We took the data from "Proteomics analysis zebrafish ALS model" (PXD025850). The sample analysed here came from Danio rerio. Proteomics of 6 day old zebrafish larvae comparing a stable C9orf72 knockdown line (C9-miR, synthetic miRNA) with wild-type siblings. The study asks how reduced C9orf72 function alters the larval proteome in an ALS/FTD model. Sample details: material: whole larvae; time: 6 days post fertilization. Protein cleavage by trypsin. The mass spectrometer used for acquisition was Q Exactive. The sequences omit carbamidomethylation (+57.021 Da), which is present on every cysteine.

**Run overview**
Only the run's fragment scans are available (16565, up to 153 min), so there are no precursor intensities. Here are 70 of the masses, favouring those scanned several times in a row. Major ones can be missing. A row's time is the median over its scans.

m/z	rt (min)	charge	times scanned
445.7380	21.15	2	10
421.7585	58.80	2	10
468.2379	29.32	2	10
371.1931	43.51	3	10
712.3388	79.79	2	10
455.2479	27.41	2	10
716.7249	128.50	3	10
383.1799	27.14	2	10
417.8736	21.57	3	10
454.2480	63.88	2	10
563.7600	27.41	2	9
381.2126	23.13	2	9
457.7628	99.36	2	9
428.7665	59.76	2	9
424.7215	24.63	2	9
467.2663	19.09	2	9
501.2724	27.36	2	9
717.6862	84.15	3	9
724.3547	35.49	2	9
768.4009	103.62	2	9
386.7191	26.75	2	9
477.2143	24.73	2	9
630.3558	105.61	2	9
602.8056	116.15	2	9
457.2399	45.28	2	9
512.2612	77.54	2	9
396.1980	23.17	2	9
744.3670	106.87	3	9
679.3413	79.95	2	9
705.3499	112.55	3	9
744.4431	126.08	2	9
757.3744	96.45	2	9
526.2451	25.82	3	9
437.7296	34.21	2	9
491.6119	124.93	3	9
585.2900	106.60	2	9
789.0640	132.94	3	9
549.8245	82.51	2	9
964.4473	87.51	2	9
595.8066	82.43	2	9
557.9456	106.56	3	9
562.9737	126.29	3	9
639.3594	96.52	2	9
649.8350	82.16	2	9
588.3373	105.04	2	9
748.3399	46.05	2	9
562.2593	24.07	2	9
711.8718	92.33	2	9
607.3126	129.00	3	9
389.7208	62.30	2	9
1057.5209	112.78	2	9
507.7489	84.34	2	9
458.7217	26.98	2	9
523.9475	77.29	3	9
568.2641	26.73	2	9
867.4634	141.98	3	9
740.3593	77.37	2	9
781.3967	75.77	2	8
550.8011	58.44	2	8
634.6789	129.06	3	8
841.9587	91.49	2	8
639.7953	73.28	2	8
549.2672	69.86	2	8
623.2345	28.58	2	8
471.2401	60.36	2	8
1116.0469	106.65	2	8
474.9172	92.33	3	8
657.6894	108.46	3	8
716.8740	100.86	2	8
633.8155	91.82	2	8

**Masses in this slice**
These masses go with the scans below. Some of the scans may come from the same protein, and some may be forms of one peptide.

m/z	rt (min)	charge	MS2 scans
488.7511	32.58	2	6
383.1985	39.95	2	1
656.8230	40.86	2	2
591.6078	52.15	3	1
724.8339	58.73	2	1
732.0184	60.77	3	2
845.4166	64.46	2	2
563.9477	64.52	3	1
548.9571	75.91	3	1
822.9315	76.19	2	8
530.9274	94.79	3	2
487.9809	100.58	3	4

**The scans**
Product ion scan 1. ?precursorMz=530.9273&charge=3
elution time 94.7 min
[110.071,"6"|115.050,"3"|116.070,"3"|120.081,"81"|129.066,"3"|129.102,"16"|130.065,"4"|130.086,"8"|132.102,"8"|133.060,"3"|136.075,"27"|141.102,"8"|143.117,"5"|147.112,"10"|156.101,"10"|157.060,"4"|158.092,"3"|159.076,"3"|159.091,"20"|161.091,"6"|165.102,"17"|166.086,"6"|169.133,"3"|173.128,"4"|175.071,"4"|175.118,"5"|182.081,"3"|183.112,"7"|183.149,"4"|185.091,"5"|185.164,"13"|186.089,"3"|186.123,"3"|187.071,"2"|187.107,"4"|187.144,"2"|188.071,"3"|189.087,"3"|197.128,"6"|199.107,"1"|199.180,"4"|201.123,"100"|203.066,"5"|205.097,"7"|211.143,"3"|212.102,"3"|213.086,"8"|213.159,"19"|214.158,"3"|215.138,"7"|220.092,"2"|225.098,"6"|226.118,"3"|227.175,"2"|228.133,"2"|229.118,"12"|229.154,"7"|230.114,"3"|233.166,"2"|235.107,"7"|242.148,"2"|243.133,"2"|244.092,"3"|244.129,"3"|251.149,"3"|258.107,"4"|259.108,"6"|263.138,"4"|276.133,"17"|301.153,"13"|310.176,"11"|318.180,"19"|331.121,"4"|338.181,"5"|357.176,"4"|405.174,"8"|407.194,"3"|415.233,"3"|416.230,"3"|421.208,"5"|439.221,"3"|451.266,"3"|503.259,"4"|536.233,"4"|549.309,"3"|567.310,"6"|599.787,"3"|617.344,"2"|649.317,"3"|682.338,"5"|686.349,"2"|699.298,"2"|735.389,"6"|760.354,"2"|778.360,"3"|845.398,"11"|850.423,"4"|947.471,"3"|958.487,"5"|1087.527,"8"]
Peaks accounted for: 201.123 is a2 | 120.081 is immonium F | 136.075 is immonium Y | 276.133 is FQ internal | 129.102 is y1-18 | 229.118 is b2 | 845.398 is y6 | 310.176 is y2 | 147.112 is y1 | 130.086 is y1-17 | 405.174 is FQE internal | 1087.527 is y8 | 215.138 is EI-28 internal | 567.310 is y4 | 958.487 is y7 | 682.338 is y5 | 421.208 is y3-18 | 536.233 is YDKE internal | 258.107 is QE internal | 439.221 is y3 | 549.309 is y4-18 | 230.114 is QE-28 internal | 244.129 is DK internal | 599.787 is y9-17(2+) | 407.194 is YDK internal | 243.133 is EI internal
Likeliest peptide: DIFQEIYDKEYK (99%)

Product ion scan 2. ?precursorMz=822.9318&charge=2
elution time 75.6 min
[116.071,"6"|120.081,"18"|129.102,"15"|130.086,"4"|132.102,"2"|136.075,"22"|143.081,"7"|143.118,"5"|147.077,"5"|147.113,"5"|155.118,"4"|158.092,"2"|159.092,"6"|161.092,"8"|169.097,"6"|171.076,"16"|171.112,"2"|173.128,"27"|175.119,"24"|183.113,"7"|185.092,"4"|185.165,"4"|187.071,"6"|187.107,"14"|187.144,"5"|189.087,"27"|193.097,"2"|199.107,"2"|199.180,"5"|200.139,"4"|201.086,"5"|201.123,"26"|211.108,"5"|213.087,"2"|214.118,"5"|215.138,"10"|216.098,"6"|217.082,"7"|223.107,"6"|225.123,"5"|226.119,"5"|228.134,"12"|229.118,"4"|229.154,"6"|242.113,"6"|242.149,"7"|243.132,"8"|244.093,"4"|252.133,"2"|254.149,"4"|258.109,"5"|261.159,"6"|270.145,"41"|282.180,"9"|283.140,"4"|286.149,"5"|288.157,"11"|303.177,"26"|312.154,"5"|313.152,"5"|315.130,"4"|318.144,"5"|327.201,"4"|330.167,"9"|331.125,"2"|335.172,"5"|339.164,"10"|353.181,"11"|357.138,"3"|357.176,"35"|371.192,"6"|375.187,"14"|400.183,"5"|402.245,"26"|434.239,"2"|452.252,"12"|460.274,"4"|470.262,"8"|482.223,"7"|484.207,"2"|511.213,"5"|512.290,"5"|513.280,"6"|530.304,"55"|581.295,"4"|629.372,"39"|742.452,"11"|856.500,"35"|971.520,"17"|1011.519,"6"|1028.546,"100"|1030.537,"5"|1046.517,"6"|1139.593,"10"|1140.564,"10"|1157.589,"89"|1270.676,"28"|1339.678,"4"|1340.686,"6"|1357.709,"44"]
Peaks accounted for: 1028.546 is y9 | 1157.589 is y10 | 530.304 is y4 | 1357.709 is y12 | 270.145 is b3-18 | 629.372 is y5 | 856.500 is y7 | 357.176 is b4-18 | 1270.676 is y11 | 189.087 is b2 | 173.128 is TV-28 internal | 303.177 is y2 | 201.123 is TV internal | 402.245 is y3 | 175.119 is y1 | 971.520 is y8 | 171.076 is b2-18 | 375.187 is b4 | 187.107 is VS internal | 228.134 is NL internal | 742.452 is y6 | 288.157 is b3 | 215.138 is LE-28 internal | 1140.564 is y10-17 | 330.167 is SLE internal | 470.262 is b5-18 | 161.092 is a2 | 243.132 is LE internal | 183.113 is TV-18 internal | 187.071 is EG internal | 169.097 is VS-18 internal | 513.280 is y4-17 | 1011.519 is y9-17 | 1340.686 is y12-17 | 512.290 is y4-18 | 286.149 is y2-17 | 400.183 is GDNL internal | 312.154 is SLE-18 internal | 225.123 is LE-18 internal | 200.139 is NL-28 internal | 327.201 is NLV internal | 158.092 is y1-17
Likeliest peptide: STVSLEGDNLVQVQR (99%)

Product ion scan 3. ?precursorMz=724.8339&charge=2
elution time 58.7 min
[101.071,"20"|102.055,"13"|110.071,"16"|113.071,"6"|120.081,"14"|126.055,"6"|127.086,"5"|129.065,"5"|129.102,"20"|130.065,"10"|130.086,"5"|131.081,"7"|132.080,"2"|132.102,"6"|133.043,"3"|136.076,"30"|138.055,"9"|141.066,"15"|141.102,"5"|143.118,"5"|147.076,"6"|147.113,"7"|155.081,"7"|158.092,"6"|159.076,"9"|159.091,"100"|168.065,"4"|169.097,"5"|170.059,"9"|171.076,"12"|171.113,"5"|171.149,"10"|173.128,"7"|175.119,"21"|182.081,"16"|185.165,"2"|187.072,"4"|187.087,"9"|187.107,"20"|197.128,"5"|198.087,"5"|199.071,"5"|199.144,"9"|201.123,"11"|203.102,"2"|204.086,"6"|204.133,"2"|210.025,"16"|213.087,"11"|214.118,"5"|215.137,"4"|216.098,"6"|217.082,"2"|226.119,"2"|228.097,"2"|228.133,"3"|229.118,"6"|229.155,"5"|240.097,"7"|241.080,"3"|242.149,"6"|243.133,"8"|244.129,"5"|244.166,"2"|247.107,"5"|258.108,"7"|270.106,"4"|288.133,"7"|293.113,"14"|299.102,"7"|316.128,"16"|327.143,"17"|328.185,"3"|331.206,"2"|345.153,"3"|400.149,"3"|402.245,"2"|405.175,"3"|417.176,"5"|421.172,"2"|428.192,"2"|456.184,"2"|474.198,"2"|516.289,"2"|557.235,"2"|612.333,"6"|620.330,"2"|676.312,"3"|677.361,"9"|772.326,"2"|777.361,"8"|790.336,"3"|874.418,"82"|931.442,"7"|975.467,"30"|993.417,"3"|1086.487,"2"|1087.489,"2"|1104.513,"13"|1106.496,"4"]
Peaks accounted for: 159.091 is immonium W | 874.418 is y8 | 975.467 is y9 | 175.119 is y1 | 327.143 is b3-18 | 141.066 is b2-18 | 102.055 is immonium E | 1104.513 is y10 | 159.076 is b2 | 777.361 is y7 | 131.081 is a2 | 158.092 is y1-17 | 417.176 is TWE internal | 345.153 is b3 | 676.312 is y6 | 133.043 is immonium C(cam) | 228.133 is AGV internal | 1087.489 is y10-17 | 557.235 is b5-18 | 331.206 is y3 | 516.289 is y5 | 1086.487 is y10-18 | 402.245 is y4 | 474.198 is b4 | 456.184 is b4-18
Likeliest peptide: GTWETPTCNAGVR (99%)

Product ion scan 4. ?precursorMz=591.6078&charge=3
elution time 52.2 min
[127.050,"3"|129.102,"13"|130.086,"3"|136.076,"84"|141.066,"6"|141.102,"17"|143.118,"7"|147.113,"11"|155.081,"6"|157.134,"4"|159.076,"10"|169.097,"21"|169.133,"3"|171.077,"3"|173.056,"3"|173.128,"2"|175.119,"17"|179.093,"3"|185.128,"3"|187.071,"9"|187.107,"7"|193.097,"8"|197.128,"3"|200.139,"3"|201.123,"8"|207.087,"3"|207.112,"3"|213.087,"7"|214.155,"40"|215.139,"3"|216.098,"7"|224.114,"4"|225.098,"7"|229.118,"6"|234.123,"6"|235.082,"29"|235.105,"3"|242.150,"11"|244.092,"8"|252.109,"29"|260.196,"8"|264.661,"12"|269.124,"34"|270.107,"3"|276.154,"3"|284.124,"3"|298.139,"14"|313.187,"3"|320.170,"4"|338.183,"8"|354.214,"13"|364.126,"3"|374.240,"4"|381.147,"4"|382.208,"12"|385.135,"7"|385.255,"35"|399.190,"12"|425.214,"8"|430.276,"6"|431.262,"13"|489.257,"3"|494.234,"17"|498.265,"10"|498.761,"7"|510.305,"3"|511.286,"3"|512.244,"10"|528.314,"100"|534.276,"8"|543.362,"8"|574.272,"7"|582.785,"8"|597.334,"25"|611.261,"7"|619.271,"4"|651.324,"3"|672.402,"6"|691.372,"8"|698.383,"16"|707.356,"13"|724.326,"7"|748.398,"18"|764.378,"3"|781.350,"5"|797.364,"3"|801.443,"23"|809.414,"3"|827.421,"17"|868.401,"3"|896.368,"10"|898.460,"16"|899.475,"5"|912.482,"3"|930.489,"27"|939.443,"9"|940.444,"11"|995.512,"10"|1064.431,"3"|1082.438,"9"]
Peaks accounted for: 528.314 is y5 | 136.076 is immonium Y | 269.124 is PGN internal | 748.398 is y7 | 494.234 is b5-18 | 129.102 is y1-18 | 431.262 is y4 | 382.208 is PGNL internal | 264.661 is y5(2+) | 147.113 is y1 | 512.244 is b5 | 896.368 is b9 | 1082.438 is b11 | 260.196 is y2 | 338.183 is b3 | 691.372 is y6 | 425.214 is b4 | 201.123 is b2 | 385.135 is PDGD internal | 724.326 is b7 | 781.350 is b8 | 320.170 is b3-18 | 374.240 is y3 | 130.086 is y1-17 | 1064.431 is b11-18 | 270.107 is PDG internal | 511.286 is y5-17 | 173.128 is a2
Likeliest peptide: LSHSSPDGDEGYPGNLK (99%)
Further peaks fit a co-eluting peptide: NHEEELLAAR, charge 2, m/z 591.30; its peaks: 175.119 is y1 | 252.109 is b2 | 430.276 is y4 | 543.362 is y5 | 672.402 is y6 | 801.443 is y7 | 930.489 is y8

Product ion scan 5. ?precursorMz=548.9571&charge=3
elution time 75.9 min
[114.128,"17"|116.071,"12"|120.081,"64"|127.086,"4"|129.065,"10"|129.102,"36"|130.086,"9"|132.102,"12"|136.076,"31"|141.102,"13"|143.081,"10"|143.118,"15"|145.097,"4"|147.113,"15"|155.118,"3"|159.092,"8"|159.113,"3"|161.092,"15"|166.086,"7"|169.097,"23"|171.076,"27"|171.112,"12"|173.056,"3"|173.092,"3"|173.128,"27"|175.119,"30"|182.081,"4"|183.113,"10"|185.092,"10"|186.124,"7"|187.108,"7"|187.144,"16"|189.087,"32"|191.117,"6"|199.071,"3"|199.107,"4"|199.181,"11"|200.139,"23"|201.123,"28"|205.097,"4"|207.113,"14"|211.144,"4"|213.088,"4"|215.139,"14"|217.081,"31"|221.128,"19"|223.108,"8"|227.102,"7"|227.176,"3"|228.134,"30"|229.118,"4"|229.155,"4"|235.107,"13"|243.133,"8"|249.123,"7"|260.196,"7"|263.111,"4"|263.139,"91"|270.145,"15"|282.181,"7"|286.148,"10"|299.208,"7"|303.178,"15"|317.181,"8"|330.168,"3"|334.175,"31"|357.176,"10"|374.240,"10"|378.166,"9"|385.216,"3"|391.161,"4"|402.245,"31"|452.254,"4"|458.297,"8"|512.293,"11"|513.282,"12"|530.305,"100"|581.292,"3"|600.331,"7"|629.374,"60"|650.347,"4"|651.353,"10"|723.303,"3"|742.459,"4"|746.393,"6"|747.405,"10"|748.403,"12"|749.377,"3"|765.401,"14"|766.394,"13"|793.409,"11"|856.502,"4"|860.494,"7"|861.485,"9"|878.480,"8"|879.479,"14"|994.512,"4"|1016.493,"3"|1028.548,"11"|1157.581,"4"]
The same neutral mass as scan 2, in a different charge state and at about the same time. The peaks in common include scan 2's y2, y3, y4, y5, y6, y7, y9 and y10.
Peaks accounted for: 530.305 is y4 | 629.374 is y5 | 189.087 is b2 | 402.245 is y3 | 175.119 is y1 | 171.076 is b2-18 | 270.145 is b3-18 | 303.178 is y2 | 161.092 is a2 | 513.282 is y4-17 | 1028.548 is y9 | 512.293 is y4-18 | 286.148 is y2-17 | 357.176 is b4-18 | 742.459 is y6 | 856.502 is y7 | 1157.581 is y10 | 1016.493 is b10 | 330.168 is SLE internal | 385.216 is y3-17
Likeliest peptide: STVSLEGDNLVQVQR (99%)

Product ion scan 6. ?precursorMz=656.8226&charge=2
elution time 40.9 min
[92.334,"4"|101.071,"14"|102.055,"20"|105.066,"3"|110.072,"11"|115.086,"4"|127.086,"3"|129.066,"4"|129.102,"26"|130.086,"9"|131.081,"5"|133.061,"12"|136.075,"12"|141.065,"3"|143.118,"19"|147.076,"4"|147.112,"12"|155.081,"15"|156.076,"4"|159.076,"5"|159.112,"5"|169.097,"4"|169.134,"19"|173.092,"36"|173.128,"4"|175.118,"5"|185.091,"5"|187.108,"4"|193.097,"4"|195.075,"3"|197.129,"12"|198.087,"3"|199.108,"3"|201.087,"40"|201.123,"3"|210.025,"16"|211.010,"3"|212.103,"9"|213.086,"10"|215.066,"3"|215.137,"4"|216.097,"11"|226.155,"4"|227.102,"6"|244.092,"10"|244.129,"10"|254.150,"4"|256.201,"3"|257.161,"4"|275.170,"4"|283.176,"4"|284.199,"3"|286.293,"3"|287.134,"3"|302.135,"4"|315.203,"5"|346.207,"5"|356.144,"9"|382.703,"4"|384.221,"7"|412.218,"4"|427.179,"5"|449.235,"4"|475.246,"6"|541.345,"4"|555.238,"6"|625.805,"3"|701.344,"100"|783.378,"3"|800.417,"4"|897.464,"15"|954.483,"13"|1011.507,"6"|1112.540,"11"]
Peaks accounted for: 701.344 is y6 | 201.087 is b2 | 173.092 is a2 | 129.102 is y1-18 | 102.055 is immonium E | 169.134 is PV-28 internal | 155.081 is GP internal | 897.464 is y8 | 101.071 is immonium Q | 954.483 is y9 | 147.112 is y1 | 197.129 is PV internal | 216.097 is TGG internal | 1112.540 is y11 | 356.144 is PEE internal | 212.103 is GGP internal | 130.086 is y1-17 | 227.102 is PE internal | 1011.507 is y10 | 475.246 is y4 | 555.238 is PEEAQ internal | 427.179 is PEEA internal | 346.207 is y3 | 131.081 is TG-28 internal | 159.076 is TG internal | 302.135 is b3 | 257.161 is y2-18 | 449.235 is y8(2+) | 800.417 is y7 | 254.150 is GPV internal | 275.170 is y2 | 127.086 is GP-28 internal | 783.378 is y7-17 | 198.087 is TGG-18 internal | 141.065 is TG-18 internal | 199.108 is PE-28 internal
Likeliest peptide: AETGGPVPEEAQK (99%)

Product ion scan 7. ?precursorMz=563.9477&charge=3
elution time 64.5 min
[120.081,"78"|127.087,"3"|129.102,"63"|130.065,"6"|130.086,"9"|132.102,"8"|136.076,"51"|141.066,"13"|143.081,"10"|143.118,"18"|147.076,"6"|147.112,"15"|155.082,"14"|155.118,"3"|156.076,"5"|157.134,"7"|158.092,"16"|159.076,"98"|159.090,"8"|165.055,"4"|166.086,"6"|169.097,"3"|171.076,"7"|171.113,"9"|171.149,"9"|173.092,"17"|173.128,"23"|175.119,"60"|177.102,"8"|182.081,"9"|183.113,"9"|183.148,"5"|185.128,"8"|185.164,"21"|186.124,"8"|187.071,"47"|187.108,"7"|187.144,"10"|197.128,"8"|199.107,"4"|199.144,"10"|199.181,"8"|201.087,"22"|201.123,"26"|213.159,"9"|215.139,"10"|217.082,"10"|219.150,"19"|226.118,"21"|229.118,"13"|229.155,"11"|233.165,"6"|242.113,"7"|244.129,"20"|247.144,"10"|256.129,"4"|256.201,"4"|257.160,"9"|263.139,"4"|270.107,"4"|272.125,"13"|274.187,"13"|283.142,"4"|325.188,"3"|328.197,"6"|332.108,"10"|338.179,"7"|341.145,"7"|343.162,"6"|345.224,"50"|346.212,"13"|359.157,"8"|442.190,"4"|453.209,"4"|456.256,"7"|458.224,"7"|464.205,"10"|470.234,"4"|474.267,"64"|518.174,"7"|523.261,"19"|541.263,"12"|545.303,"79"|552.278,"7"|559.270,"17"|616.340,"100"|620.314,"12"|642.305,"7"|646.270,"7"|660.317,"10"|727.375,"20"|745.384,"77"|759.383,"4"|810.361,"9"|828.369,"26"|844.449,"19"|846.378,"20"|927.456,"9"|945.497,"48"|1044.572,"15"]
Peaks accounted for: 616.340 is y6 | 159.076 is a2 | 545.303 is y5 | 745.384 is y7 | 474.267 is y4 | 175.119 is y1 | 345.224 is y3 | 945.497 is y9 | 187.071 is b2 | 828.369 is b8-18 | 201.123 is VT internal | 173.128 is VT-28 internal | 201.087 is EA internal | 727.375 is y7-18 | 846.378 is b8 | 244.129 is DK internal | 844.449 is y8 | 143.118 is AV-28 internal | 173.092 is AT internal | 158.092 is y1-17 | 1044.572 is y10 | 155.082 is AT-18 internal | 272.125 is EAA internal | 274.187 is y2 | 229.118 is VE internal | 143.081 is AA internal | 217.082 is TD internal | 332.108 is TDD internal | 183.113 is VT-18 internal | 257.160 is y2-17 | 171.113 is AV internal | 359.157 is DDK internal | 646.270 is b6 | 458.224 is DDKV internal | 518.174 is b5 | 456.256 is y4-18 | 343.162 is AAEA internal | 328.197 is y3-17 | 270.107 is b3-18
Likeliest peptide: DATDDKVTVEAAEAVR (99%)

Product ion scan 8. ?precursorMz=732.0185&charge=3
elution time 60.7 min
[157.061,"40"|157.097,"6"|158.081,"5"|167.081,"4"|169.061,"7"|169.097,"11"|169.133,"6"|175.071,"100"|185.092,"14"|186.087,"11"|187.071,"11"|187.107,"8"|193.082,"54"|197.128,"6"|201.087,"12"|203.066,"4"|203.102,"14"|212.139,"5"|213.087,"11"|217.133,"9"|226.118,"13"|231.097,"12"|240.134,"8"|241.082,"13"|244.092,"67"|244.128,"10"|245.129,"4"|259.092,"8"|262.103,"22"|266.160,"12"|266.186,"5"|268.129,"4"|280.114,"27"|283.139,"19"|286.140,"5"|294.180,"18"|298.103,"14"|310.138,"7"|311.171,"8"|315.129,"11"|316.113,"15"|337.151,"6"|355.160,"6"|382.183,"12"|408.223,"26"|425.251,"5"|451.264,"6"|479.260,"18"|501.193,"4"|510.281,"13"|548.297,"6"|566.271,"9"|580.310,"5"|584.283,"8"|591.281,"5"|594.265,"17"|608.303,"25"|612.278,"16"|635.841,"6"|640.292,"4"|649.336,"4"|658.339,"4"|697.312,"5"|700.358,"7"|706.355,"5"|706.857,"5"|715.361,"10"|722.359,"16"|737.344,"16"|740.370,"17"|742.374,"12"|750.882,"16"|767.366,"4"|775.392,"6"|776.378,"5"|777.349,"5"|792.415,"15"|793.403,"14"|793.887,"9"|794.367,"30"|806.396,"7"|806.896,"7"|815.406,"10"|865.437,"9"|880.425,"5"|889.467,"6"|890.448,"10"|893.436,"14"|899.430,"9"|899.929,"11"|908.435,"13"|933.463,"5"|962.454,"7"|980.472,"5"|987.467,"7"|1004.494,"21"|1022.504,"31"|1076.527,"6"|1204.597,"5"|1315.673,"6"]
Peaks accounted for: 175.071 is y2-18 | 193.082 is y2 | 1022.504 is b9 | 280.114 is y3 | 408.223 is NPPV internal | 608.303 is PPVNAE internal | 262.103 is y3-18 | 1004.494 is b9-18 | 283.139 is PAN internal | 294.180 is PPV internal | 479.260 is PPVNA internal | 740.370 is b6 | 594.265 is b5-18 | 722.359 is b6-18 | 612.278 is b5 | 750.882 is b14(2+) | 316.113 is EEG internal | 298.103 is EEG-18 internal | 203.102 is a2 | 908.435 is b17(2+) | 510.281 is PFHK internal | 226.118 is GVS-18 internal | 241.082 is EE-18 internal | 742.374 is b14-17(2+) | 231.097 is b2 | 382.183 is PFH internal | 266.160 is HK internal | 201.087 is AE internal | 899.929 is b17-17(2+) | 186.087 is AN internal | 169.097 is PA internal | 213.087 is b2-18 | 187.071 is EG internal | 315.129 is NAE internal | 244.128 is GVS internal | 815.406 is b15(2+) | 890.448 is b8-18 | 715.361 is b13(2+) | 217.133 is PF-28 internal | 899.430 is b17-18(2+) | 187.107 is VS internal | 259.092 is EE internal | 584.283 is a5 | 311.171 is PVN internal | 806.896 is b15-17(2+) | 310.138 is b3-18 | 169.061 is EG-18 internal | 806.396 is b15-18(2+) | 1315.673 is b12 | 169.133 is PV-28 internal | 197.128 is PV internal | 157.097 is GV internal | 706.857 is b13-17(2+) | 706.355 is b13-18(2+) | 286.140 is EGV internal | 245.129 is PF internal | 658.339 is b12(2+) | 640.292 is PVNAEE internal | 649.336 is b12-18(2+) | 268.129 is EGV-18 internal
Likeliest peptide: ETPFHKPANPPVNAEEGVSSS (99%)

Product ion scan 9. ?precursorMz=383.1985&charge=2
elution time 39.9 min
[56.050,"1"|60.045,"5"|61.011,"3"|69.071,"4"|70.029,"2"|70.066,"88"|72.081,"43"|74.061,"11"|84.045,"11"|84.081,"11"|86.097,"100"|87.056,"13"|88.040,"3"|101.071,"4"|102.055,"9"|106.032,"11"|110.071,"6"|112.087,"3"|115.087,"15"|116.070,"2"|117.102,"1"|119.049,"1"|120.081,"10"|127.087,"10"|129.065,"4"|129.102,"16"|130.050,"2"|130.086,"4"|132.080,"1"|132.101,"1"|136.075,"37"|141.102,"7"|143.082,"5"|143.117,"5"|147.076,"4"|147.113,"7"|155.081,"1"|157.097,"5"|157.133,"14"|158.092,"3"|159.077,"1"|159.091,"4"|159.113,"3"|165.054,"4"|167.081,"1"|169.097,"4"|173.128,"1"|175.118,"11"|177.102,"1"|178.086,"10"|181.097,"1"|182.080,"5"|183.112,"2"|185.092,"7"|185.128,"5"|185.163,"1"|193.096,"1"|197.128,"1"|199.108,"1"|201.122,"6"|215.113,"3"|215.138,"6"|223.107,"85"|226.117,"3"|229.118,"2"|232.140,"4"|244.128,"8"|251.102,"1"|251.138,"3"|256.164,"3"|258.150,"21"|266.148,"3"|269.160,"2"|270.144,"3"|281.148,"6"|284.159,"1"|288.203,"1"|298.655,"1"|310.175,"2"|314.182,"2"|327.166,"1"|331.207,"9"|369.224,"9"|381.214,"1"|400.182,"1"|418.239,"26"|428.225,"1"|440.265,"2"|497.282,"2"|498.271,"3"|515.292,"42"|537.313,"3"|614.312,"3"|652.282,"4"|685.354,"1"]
Peaks accounted for: 70.066 is immonium P | 223.107 is a2 | 72.081 is immonium V | 515.292 is y5 | 136.075 is immonium Y | 418.239 is y4 | 258.150 is y5(2+) | 129.102 is VG-28 internal | 175.118 is y1 | 331.207 is y3 | 244.128 is SVG internal | 185.092 is PS internal | 60.045 is a1 | 157.097 is VG internal | 232.140 is y2 | 266.148 is PSV-18 internal | 226.117 is SVG-18 internal | 215.113 is y2-17 | 158.092 is y1-17 | 112.087 is immonium R-17 | 314.182 is y3-17 | 497.282 is y5-18 | 251.102 is b2 | 167.081 is PS-18 internal | 284.159 is PSV internal
Likeliest peptide: SYPSVGR (98%)

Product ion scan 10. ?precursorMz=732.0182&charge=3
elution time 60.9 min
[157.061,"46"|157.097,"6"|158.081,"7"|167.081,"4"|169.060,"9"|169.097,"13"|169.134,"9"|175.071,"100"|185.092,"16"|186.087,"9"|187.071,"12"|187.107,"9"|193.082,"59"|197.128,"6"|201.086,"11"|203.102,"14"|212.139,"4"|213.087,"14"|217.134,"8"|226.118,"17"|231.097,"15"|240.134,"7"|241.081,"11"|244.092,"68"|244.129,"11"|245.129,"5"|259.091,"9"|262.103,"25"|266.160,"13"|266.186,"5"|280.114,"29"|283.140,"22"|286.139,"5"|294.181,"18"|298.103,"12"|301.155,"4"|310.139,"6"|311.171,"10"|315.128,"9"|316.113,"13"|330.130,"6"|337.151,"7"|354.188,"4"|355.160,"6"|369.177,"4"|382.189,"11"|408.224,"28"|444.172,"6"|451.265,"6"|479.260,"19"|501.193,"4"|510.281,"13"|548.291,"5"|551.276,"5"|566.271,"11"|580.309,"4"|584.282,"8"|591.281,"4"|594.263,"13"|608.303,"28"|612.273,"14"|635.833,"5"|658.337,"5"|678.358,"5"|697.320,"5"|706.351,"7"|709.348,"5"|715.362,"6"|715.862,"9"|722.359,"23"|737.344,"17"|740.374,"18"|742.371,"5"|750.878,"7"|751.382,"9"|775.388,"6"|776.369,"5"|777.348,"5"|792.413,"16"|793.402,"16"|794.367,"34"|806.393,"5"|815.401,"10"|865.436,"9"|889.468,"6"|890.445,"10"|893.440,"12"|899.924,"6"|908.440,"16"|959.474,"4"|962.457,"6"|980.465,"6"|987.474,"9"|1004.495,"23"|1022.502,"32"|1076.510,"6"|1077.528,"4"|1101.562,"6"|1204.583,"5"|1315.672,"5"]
Same precursor as scan 8 and at about the same time. Recurring here: scan 8's b12, b12(2+), b13(2+), b14(2+), b15(2+), b17(2+), y2 and y3.
Peaks accounted for: 175.071 is y2-18 | 193.082 is y2 | 1022.502 is b9 | 280.114 is y3 | 408.224 is NPPV internal | 608.303 is PPVNAE internal | 262.103 is y3-18 | 1004.495 is b9-18 | 722.359 is b6-18 | 283.140 is PAN internal | 479.260 is PPVNA internal | 294.181 is PPV internal | 740.374 is b6 | 226.118 is GVS-18 internal | 908.440 is b17(2+) | 231.097 is b2 | 213.087 is b2-18 | 612.273 is b5 | 203.102 is a2 | 594.263 is b5-18 | 316.113 is EEG internal | 510.281 is PFHK internal | 298.103 is EEG-18 internal | 244.129 is GVS internal | 890.445 is b8-18 | 311.171 is PVN internal | 815.401 is b15(2+) | 751.382 is b14(2+) M+1 | 715.862 is b13(2+) M+1 | 315.128 is NAE internal | 584.282 is a5 | 750.878 is b14(2+) | 706.351 is b13-18(2+) | 715.362 is b13(2+) | 310.139 is b3-18 | 899.924 is b17-17(2+) | 330.130 is AEE internal | 1101.562 is b10-18 | 444.172 is NAEE internal | 742.371 is b14-17(2+) | 806.393 is b15-18(2+) | 551.276 is b10-18(2+) | 1315.672 is b12 | 286.139 is EGV internal | 658.337 is b12(2+)
Likeliest peptide: ETPFHKPANPPVNAEEGVSSS (99%)

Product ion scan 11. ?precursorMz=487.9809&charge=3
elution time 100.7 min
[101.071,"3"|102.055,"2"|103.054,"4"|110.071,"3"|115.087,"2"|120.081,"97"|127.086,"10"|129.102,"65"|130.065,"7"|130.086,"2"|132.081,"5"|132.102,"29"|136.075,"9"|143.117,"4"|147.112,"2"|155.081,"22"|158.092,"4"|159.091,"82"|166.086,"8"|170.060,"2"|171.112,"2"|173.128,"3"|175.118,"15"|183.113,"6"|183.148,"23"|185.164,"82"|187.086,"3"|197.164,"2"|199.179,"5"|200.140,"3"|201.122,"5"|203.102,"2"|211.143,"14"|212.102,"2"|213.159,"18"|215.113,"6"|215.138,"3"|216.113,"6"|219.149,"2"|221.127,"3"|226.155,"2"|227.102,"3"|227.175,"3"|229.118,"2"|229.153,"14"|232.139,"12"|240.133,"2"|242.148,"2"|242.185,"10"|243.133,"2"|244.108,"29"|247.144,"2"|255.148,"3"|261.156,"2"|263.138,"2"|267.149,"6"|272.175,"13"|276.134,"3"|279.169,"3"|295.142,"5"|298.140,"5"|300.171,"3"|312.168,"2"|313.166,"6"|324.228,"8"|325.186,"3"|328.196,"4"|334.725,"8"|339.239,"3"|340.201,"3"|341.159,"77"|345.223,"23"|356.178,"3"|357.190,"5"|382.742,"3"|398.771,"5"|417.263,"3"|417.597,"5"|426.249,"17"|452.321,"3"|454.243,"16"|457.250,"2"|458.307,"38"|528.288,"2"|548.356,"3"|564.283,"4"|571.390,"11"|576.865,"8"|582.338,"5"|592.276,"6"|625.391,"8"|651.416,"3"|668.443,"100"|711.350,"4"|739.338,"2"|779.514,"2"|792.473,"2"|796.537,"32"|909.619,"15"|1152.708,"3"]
Peaks accounted for: 668.443 is y6 | 159.091 is immonium W | 185.164 is a2 | 341.159 is PGW internal | 458.307 is y4 | 796.537 is y7 | 244.108 is GW internal | 345.223 is y3 | 183.148 is PI-28 internal | 155.081 is PG internal | 213.159 is b2 | 454.243 is PGWI internal | 175.118 is y1 | 909.619 is y8 | 211.143 is PI internal | 272.175 is WI-28 internal | 232.139 is y2 | 571.390 is y5 | 242.185 is IK internal | 127.086 is PG-28 internal | 625.391 is y11(2+) | 334.725 is y6(2+) | 576.865 is y10(2+) | 324.228 is PII internal | 216.113 is GW-28 internal | 215.113 is y2-17 | 199.179 is II-28 internal | 582.338 is PGWIK internal | 398.771 is y7(2+) | 357.190 is GWI internal | 158.092 is y1-17 | 143.117 is IG-28 internal | 328.196 is y3-17 | 300.171 is WI internal | 227.175 is II internal | 339.239 is IKP internal | 548.356 is y9(2+) | 417.263 is y11(3+) | 452.321 is IKPI internal | 651.416 is y6-17 | 779.514 is y7-17 | 171.112 is IG internal | 226.155 is KP internal
Likeliest peptide: LVPGWIKPIIIGR (99%)

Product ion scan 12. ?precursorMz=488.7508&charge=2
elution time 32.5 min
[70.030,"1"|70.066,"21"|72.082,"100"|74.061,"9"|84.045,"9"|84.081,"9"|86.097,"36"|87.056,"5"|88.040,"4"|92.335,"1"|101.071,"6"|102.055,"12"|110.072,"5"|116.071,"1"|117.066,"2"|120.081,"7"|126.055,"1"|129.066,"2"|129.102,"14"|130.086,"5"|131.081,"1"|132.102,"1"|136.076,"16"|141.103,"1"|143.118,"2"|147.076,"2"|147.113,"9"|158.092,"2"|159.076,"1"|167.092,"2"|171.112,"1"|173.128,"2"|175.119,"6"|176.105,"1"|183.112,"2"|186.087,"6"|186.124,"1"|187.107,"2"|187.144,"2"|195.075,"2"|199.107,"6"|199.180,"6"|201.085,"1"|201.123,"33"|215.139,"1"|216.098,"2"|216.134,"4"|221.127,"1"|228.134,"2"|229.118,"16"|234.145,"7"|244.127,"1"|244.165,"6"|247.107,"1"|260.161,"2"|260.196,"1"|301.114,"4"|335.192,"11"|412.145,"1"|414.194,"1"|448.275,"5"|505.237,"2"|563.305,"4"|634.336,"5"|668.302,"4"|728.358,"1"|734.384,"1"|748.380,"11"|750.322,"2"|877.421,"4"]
Peaks accounted for: 72.082 is immonium V | 86.097 is immonium L/I | 201.123 is a2 | 229.118 is b2 | 129.102 is y1-18 | 102.055 is immonium E | 335.192 is y3 | 748.380 is y7 | 84.081 is immonium K-17 | 147.113 is y1 | 84.045 is immonium E-18 | 74.061 is immonium T | 234.145 is y2 | 186.087 is NA internal | 130.086 is y1-17 | 87.056 is immonium N | 634.336 is y6 | 448.275 is y4 | 563.305 is y5 | 877.421 is y8 | 216.134 is y2-18 | 88.040 is immonium D | 301.114 is NAD internal | 187.144 is IT-28 internal | 158.092 is NA-28 internal | 414.194 is b4 | 215.139 is IT internal
Likeliest peptide: VENADITSK (99%)

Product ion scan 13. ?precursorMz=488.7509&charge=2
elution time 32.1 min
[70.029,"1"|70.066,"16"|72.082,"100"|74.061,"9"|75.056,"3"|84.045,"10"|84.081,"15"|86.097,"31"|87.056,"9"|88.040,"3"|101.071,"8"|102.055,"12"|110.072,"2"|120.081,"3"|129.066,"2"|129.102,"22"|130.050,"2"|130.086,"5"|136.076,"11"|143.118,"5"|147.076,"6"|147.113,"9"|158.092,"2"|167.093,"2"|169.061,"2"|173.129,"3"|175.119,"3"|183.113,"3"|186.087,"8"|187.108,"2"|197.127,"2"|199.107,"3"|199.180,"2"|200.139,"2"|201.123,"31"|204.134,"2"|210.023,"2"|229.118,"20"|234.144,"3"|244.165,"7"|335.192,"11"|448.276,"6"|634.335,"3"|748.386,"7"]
Same precursor as scan 12 and at about the same time. The peaks in common include that scan's b2, y1, y2, y3, y4, y6 and y7.
Peaks accounted for: 72.082 is immonium V | 86.097 is immonium L/I | 201.123 is a2 | 129.102 is y1-18 | 229.118 is b2 | 84.081 is immonium K-17 | 102.055 is immonium E | 335.192 is y3 | 84.045 is immonium E-18 | 74.061 is immonium T | 87.056 is immonium N | 147.113 is y1 | 186.087 is NA internal | 748.386 is y7 | 448.276 is y4 | 130.086 is y1-17 | 234.144 is y2 | 634.335 is y6 | 88.040 is immonium D | 158.092 is NA-28 internal
Likeliest peptide: VENADITSK (99%)

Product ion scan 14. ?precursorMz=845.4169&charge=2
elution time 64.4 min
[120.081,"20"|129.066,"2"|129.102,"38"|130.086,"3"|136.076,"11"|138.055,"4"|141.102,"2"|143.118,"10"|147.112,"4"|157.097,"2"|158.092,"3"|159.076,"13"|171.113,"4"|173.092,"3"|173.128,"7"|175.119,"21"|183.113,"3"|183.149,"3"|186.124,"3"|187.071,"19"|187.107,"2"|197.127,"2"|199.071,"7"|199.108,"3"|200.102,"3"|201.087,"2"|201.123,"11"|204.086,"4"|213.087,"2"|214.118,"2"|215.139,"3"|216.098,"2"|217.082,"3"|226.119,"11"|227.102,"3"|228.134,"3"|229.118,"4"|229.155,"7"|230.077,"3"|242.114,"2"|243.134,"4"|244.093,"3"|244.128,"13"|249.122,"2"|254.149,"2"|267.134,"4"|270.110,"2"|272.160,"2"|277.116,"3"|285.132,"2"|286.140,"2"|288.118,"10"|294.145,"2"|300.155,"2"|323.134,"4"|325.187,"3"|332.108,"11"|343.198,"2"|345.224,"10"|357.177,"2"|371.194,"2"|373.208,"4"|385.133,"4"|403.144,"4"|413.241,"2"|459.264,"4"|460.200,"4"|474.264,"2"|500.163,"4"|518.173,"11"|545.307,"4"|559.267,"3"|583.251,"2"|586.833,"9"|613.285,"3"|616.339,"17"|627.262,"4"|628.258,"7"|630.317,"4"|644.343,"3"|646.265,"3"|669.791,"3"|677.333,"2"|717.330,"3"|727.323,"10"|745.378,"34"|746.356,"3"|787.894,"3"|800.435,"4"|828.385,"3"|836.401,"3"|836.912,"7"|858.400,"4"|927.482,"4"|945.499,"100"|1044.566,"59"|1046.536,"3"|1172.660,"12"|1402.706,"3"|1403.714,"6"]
The same neutral mass as scan 7, at another charge and at about the same time. Shared peaks include that scan's y1, y3, y4, y5, y6, y7, y9 and y10.
Peaks accounted for: 945.499 is y9 | 1044.566 is y10 | 745.378 is y7 | 175.119 is y1 | 187.071 is b2 | 616.339 is y6 | 244.128 is DK internal | 159.076 is a2 | 1172.660 is y11 | 332.108 is TDD internal | 201.123 is VT internal | 518.173 is b5 | 345.224 is y3 | 143.118 is AV-28 internal | 727.323 is b7-18 | 288.118 is b3 | 586.833 is y11(2+) | 199.071 is TD-18 internal | 173.128 is VT-28 internal | 628.258 is b6-18 | 836.912 is prec-17(2+) | 500.163 is b5-18 | 229.118 is VE internal | 385.133 is b4-18 | 171.113 is AV internal | 403.144 is b4 | 460.200 is TDDK internal | 927.482 is y9-18 | 545.307 is y5 | 217.082 is TD internal | 646.265 is b6 | 836.401 is prec-18(2+) | 183.113 is VT-18 internal | 644.343 is y12(2+) | 1402.706 is y13 | 787.894 is y15(2+) | 173.092 is AT internal | 158.092 is y1-17 | 270.110 is b3-18 | 474.264 is y4 | 201.087 is EA internal | 343.198 is DKV internal | 300.155 is VEA internal | 371.194 is VEAA internal
Likeliest peptide: DATDDKVTVEAAEAVR (99%)

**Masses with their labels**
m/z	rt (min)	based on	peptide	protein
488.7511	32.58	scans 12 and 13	VENADITSK	cfh
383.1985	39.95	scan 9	SYPSVGR	sypl2a
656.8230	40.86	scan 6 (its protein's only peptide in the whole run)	AETGGPVPEEAQK	sspn (rests on one peptide)
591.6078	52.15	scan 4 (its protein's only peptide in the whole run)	LSHSSPDGDEGYPGNLK	galm (rests on one peptide)
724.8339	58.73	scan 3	GTWETPTCNAGVR	cfh
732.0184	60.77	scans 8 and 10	ETPFHKPANPPVNAEEGVSSS	sypl2a
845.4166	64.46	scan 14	DATDDKVTVEAAEAVR	idh1
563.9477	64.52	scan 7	DATDDKVTVEAAEAVR	idh1
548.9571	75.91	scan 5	STVSLEGDNLVQVQR	fabp7a
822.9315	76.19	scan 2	STVSLEGDNLVQVQR	fabp7a
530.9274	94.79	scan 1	DIFQEIYDKEYK	idh1
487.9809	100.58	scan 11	LVPGWIKPIIIGR	idh1

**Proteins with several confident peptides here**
- Scans 1, 7, 11 and 14: 3 peptides of Isocitrate dehydrogenase [NADP] (idh1, Q802Y2). These scans cover residues 64-79, 134-146 and 239-250 of its 429 residues.
- Scans 3, 12 and 13: 2 peptides of Complement factor H (cfh, E2FHP4). These scans cover residues 591-603 and 670-678 of its 901 residues.
- Scans 8, 9 and 10: 2 peptides of Synaptophysin-like 2a (sypl2a, F1Q7F9). These scans cover residues 184-190 and 215-235 of its 235 residues.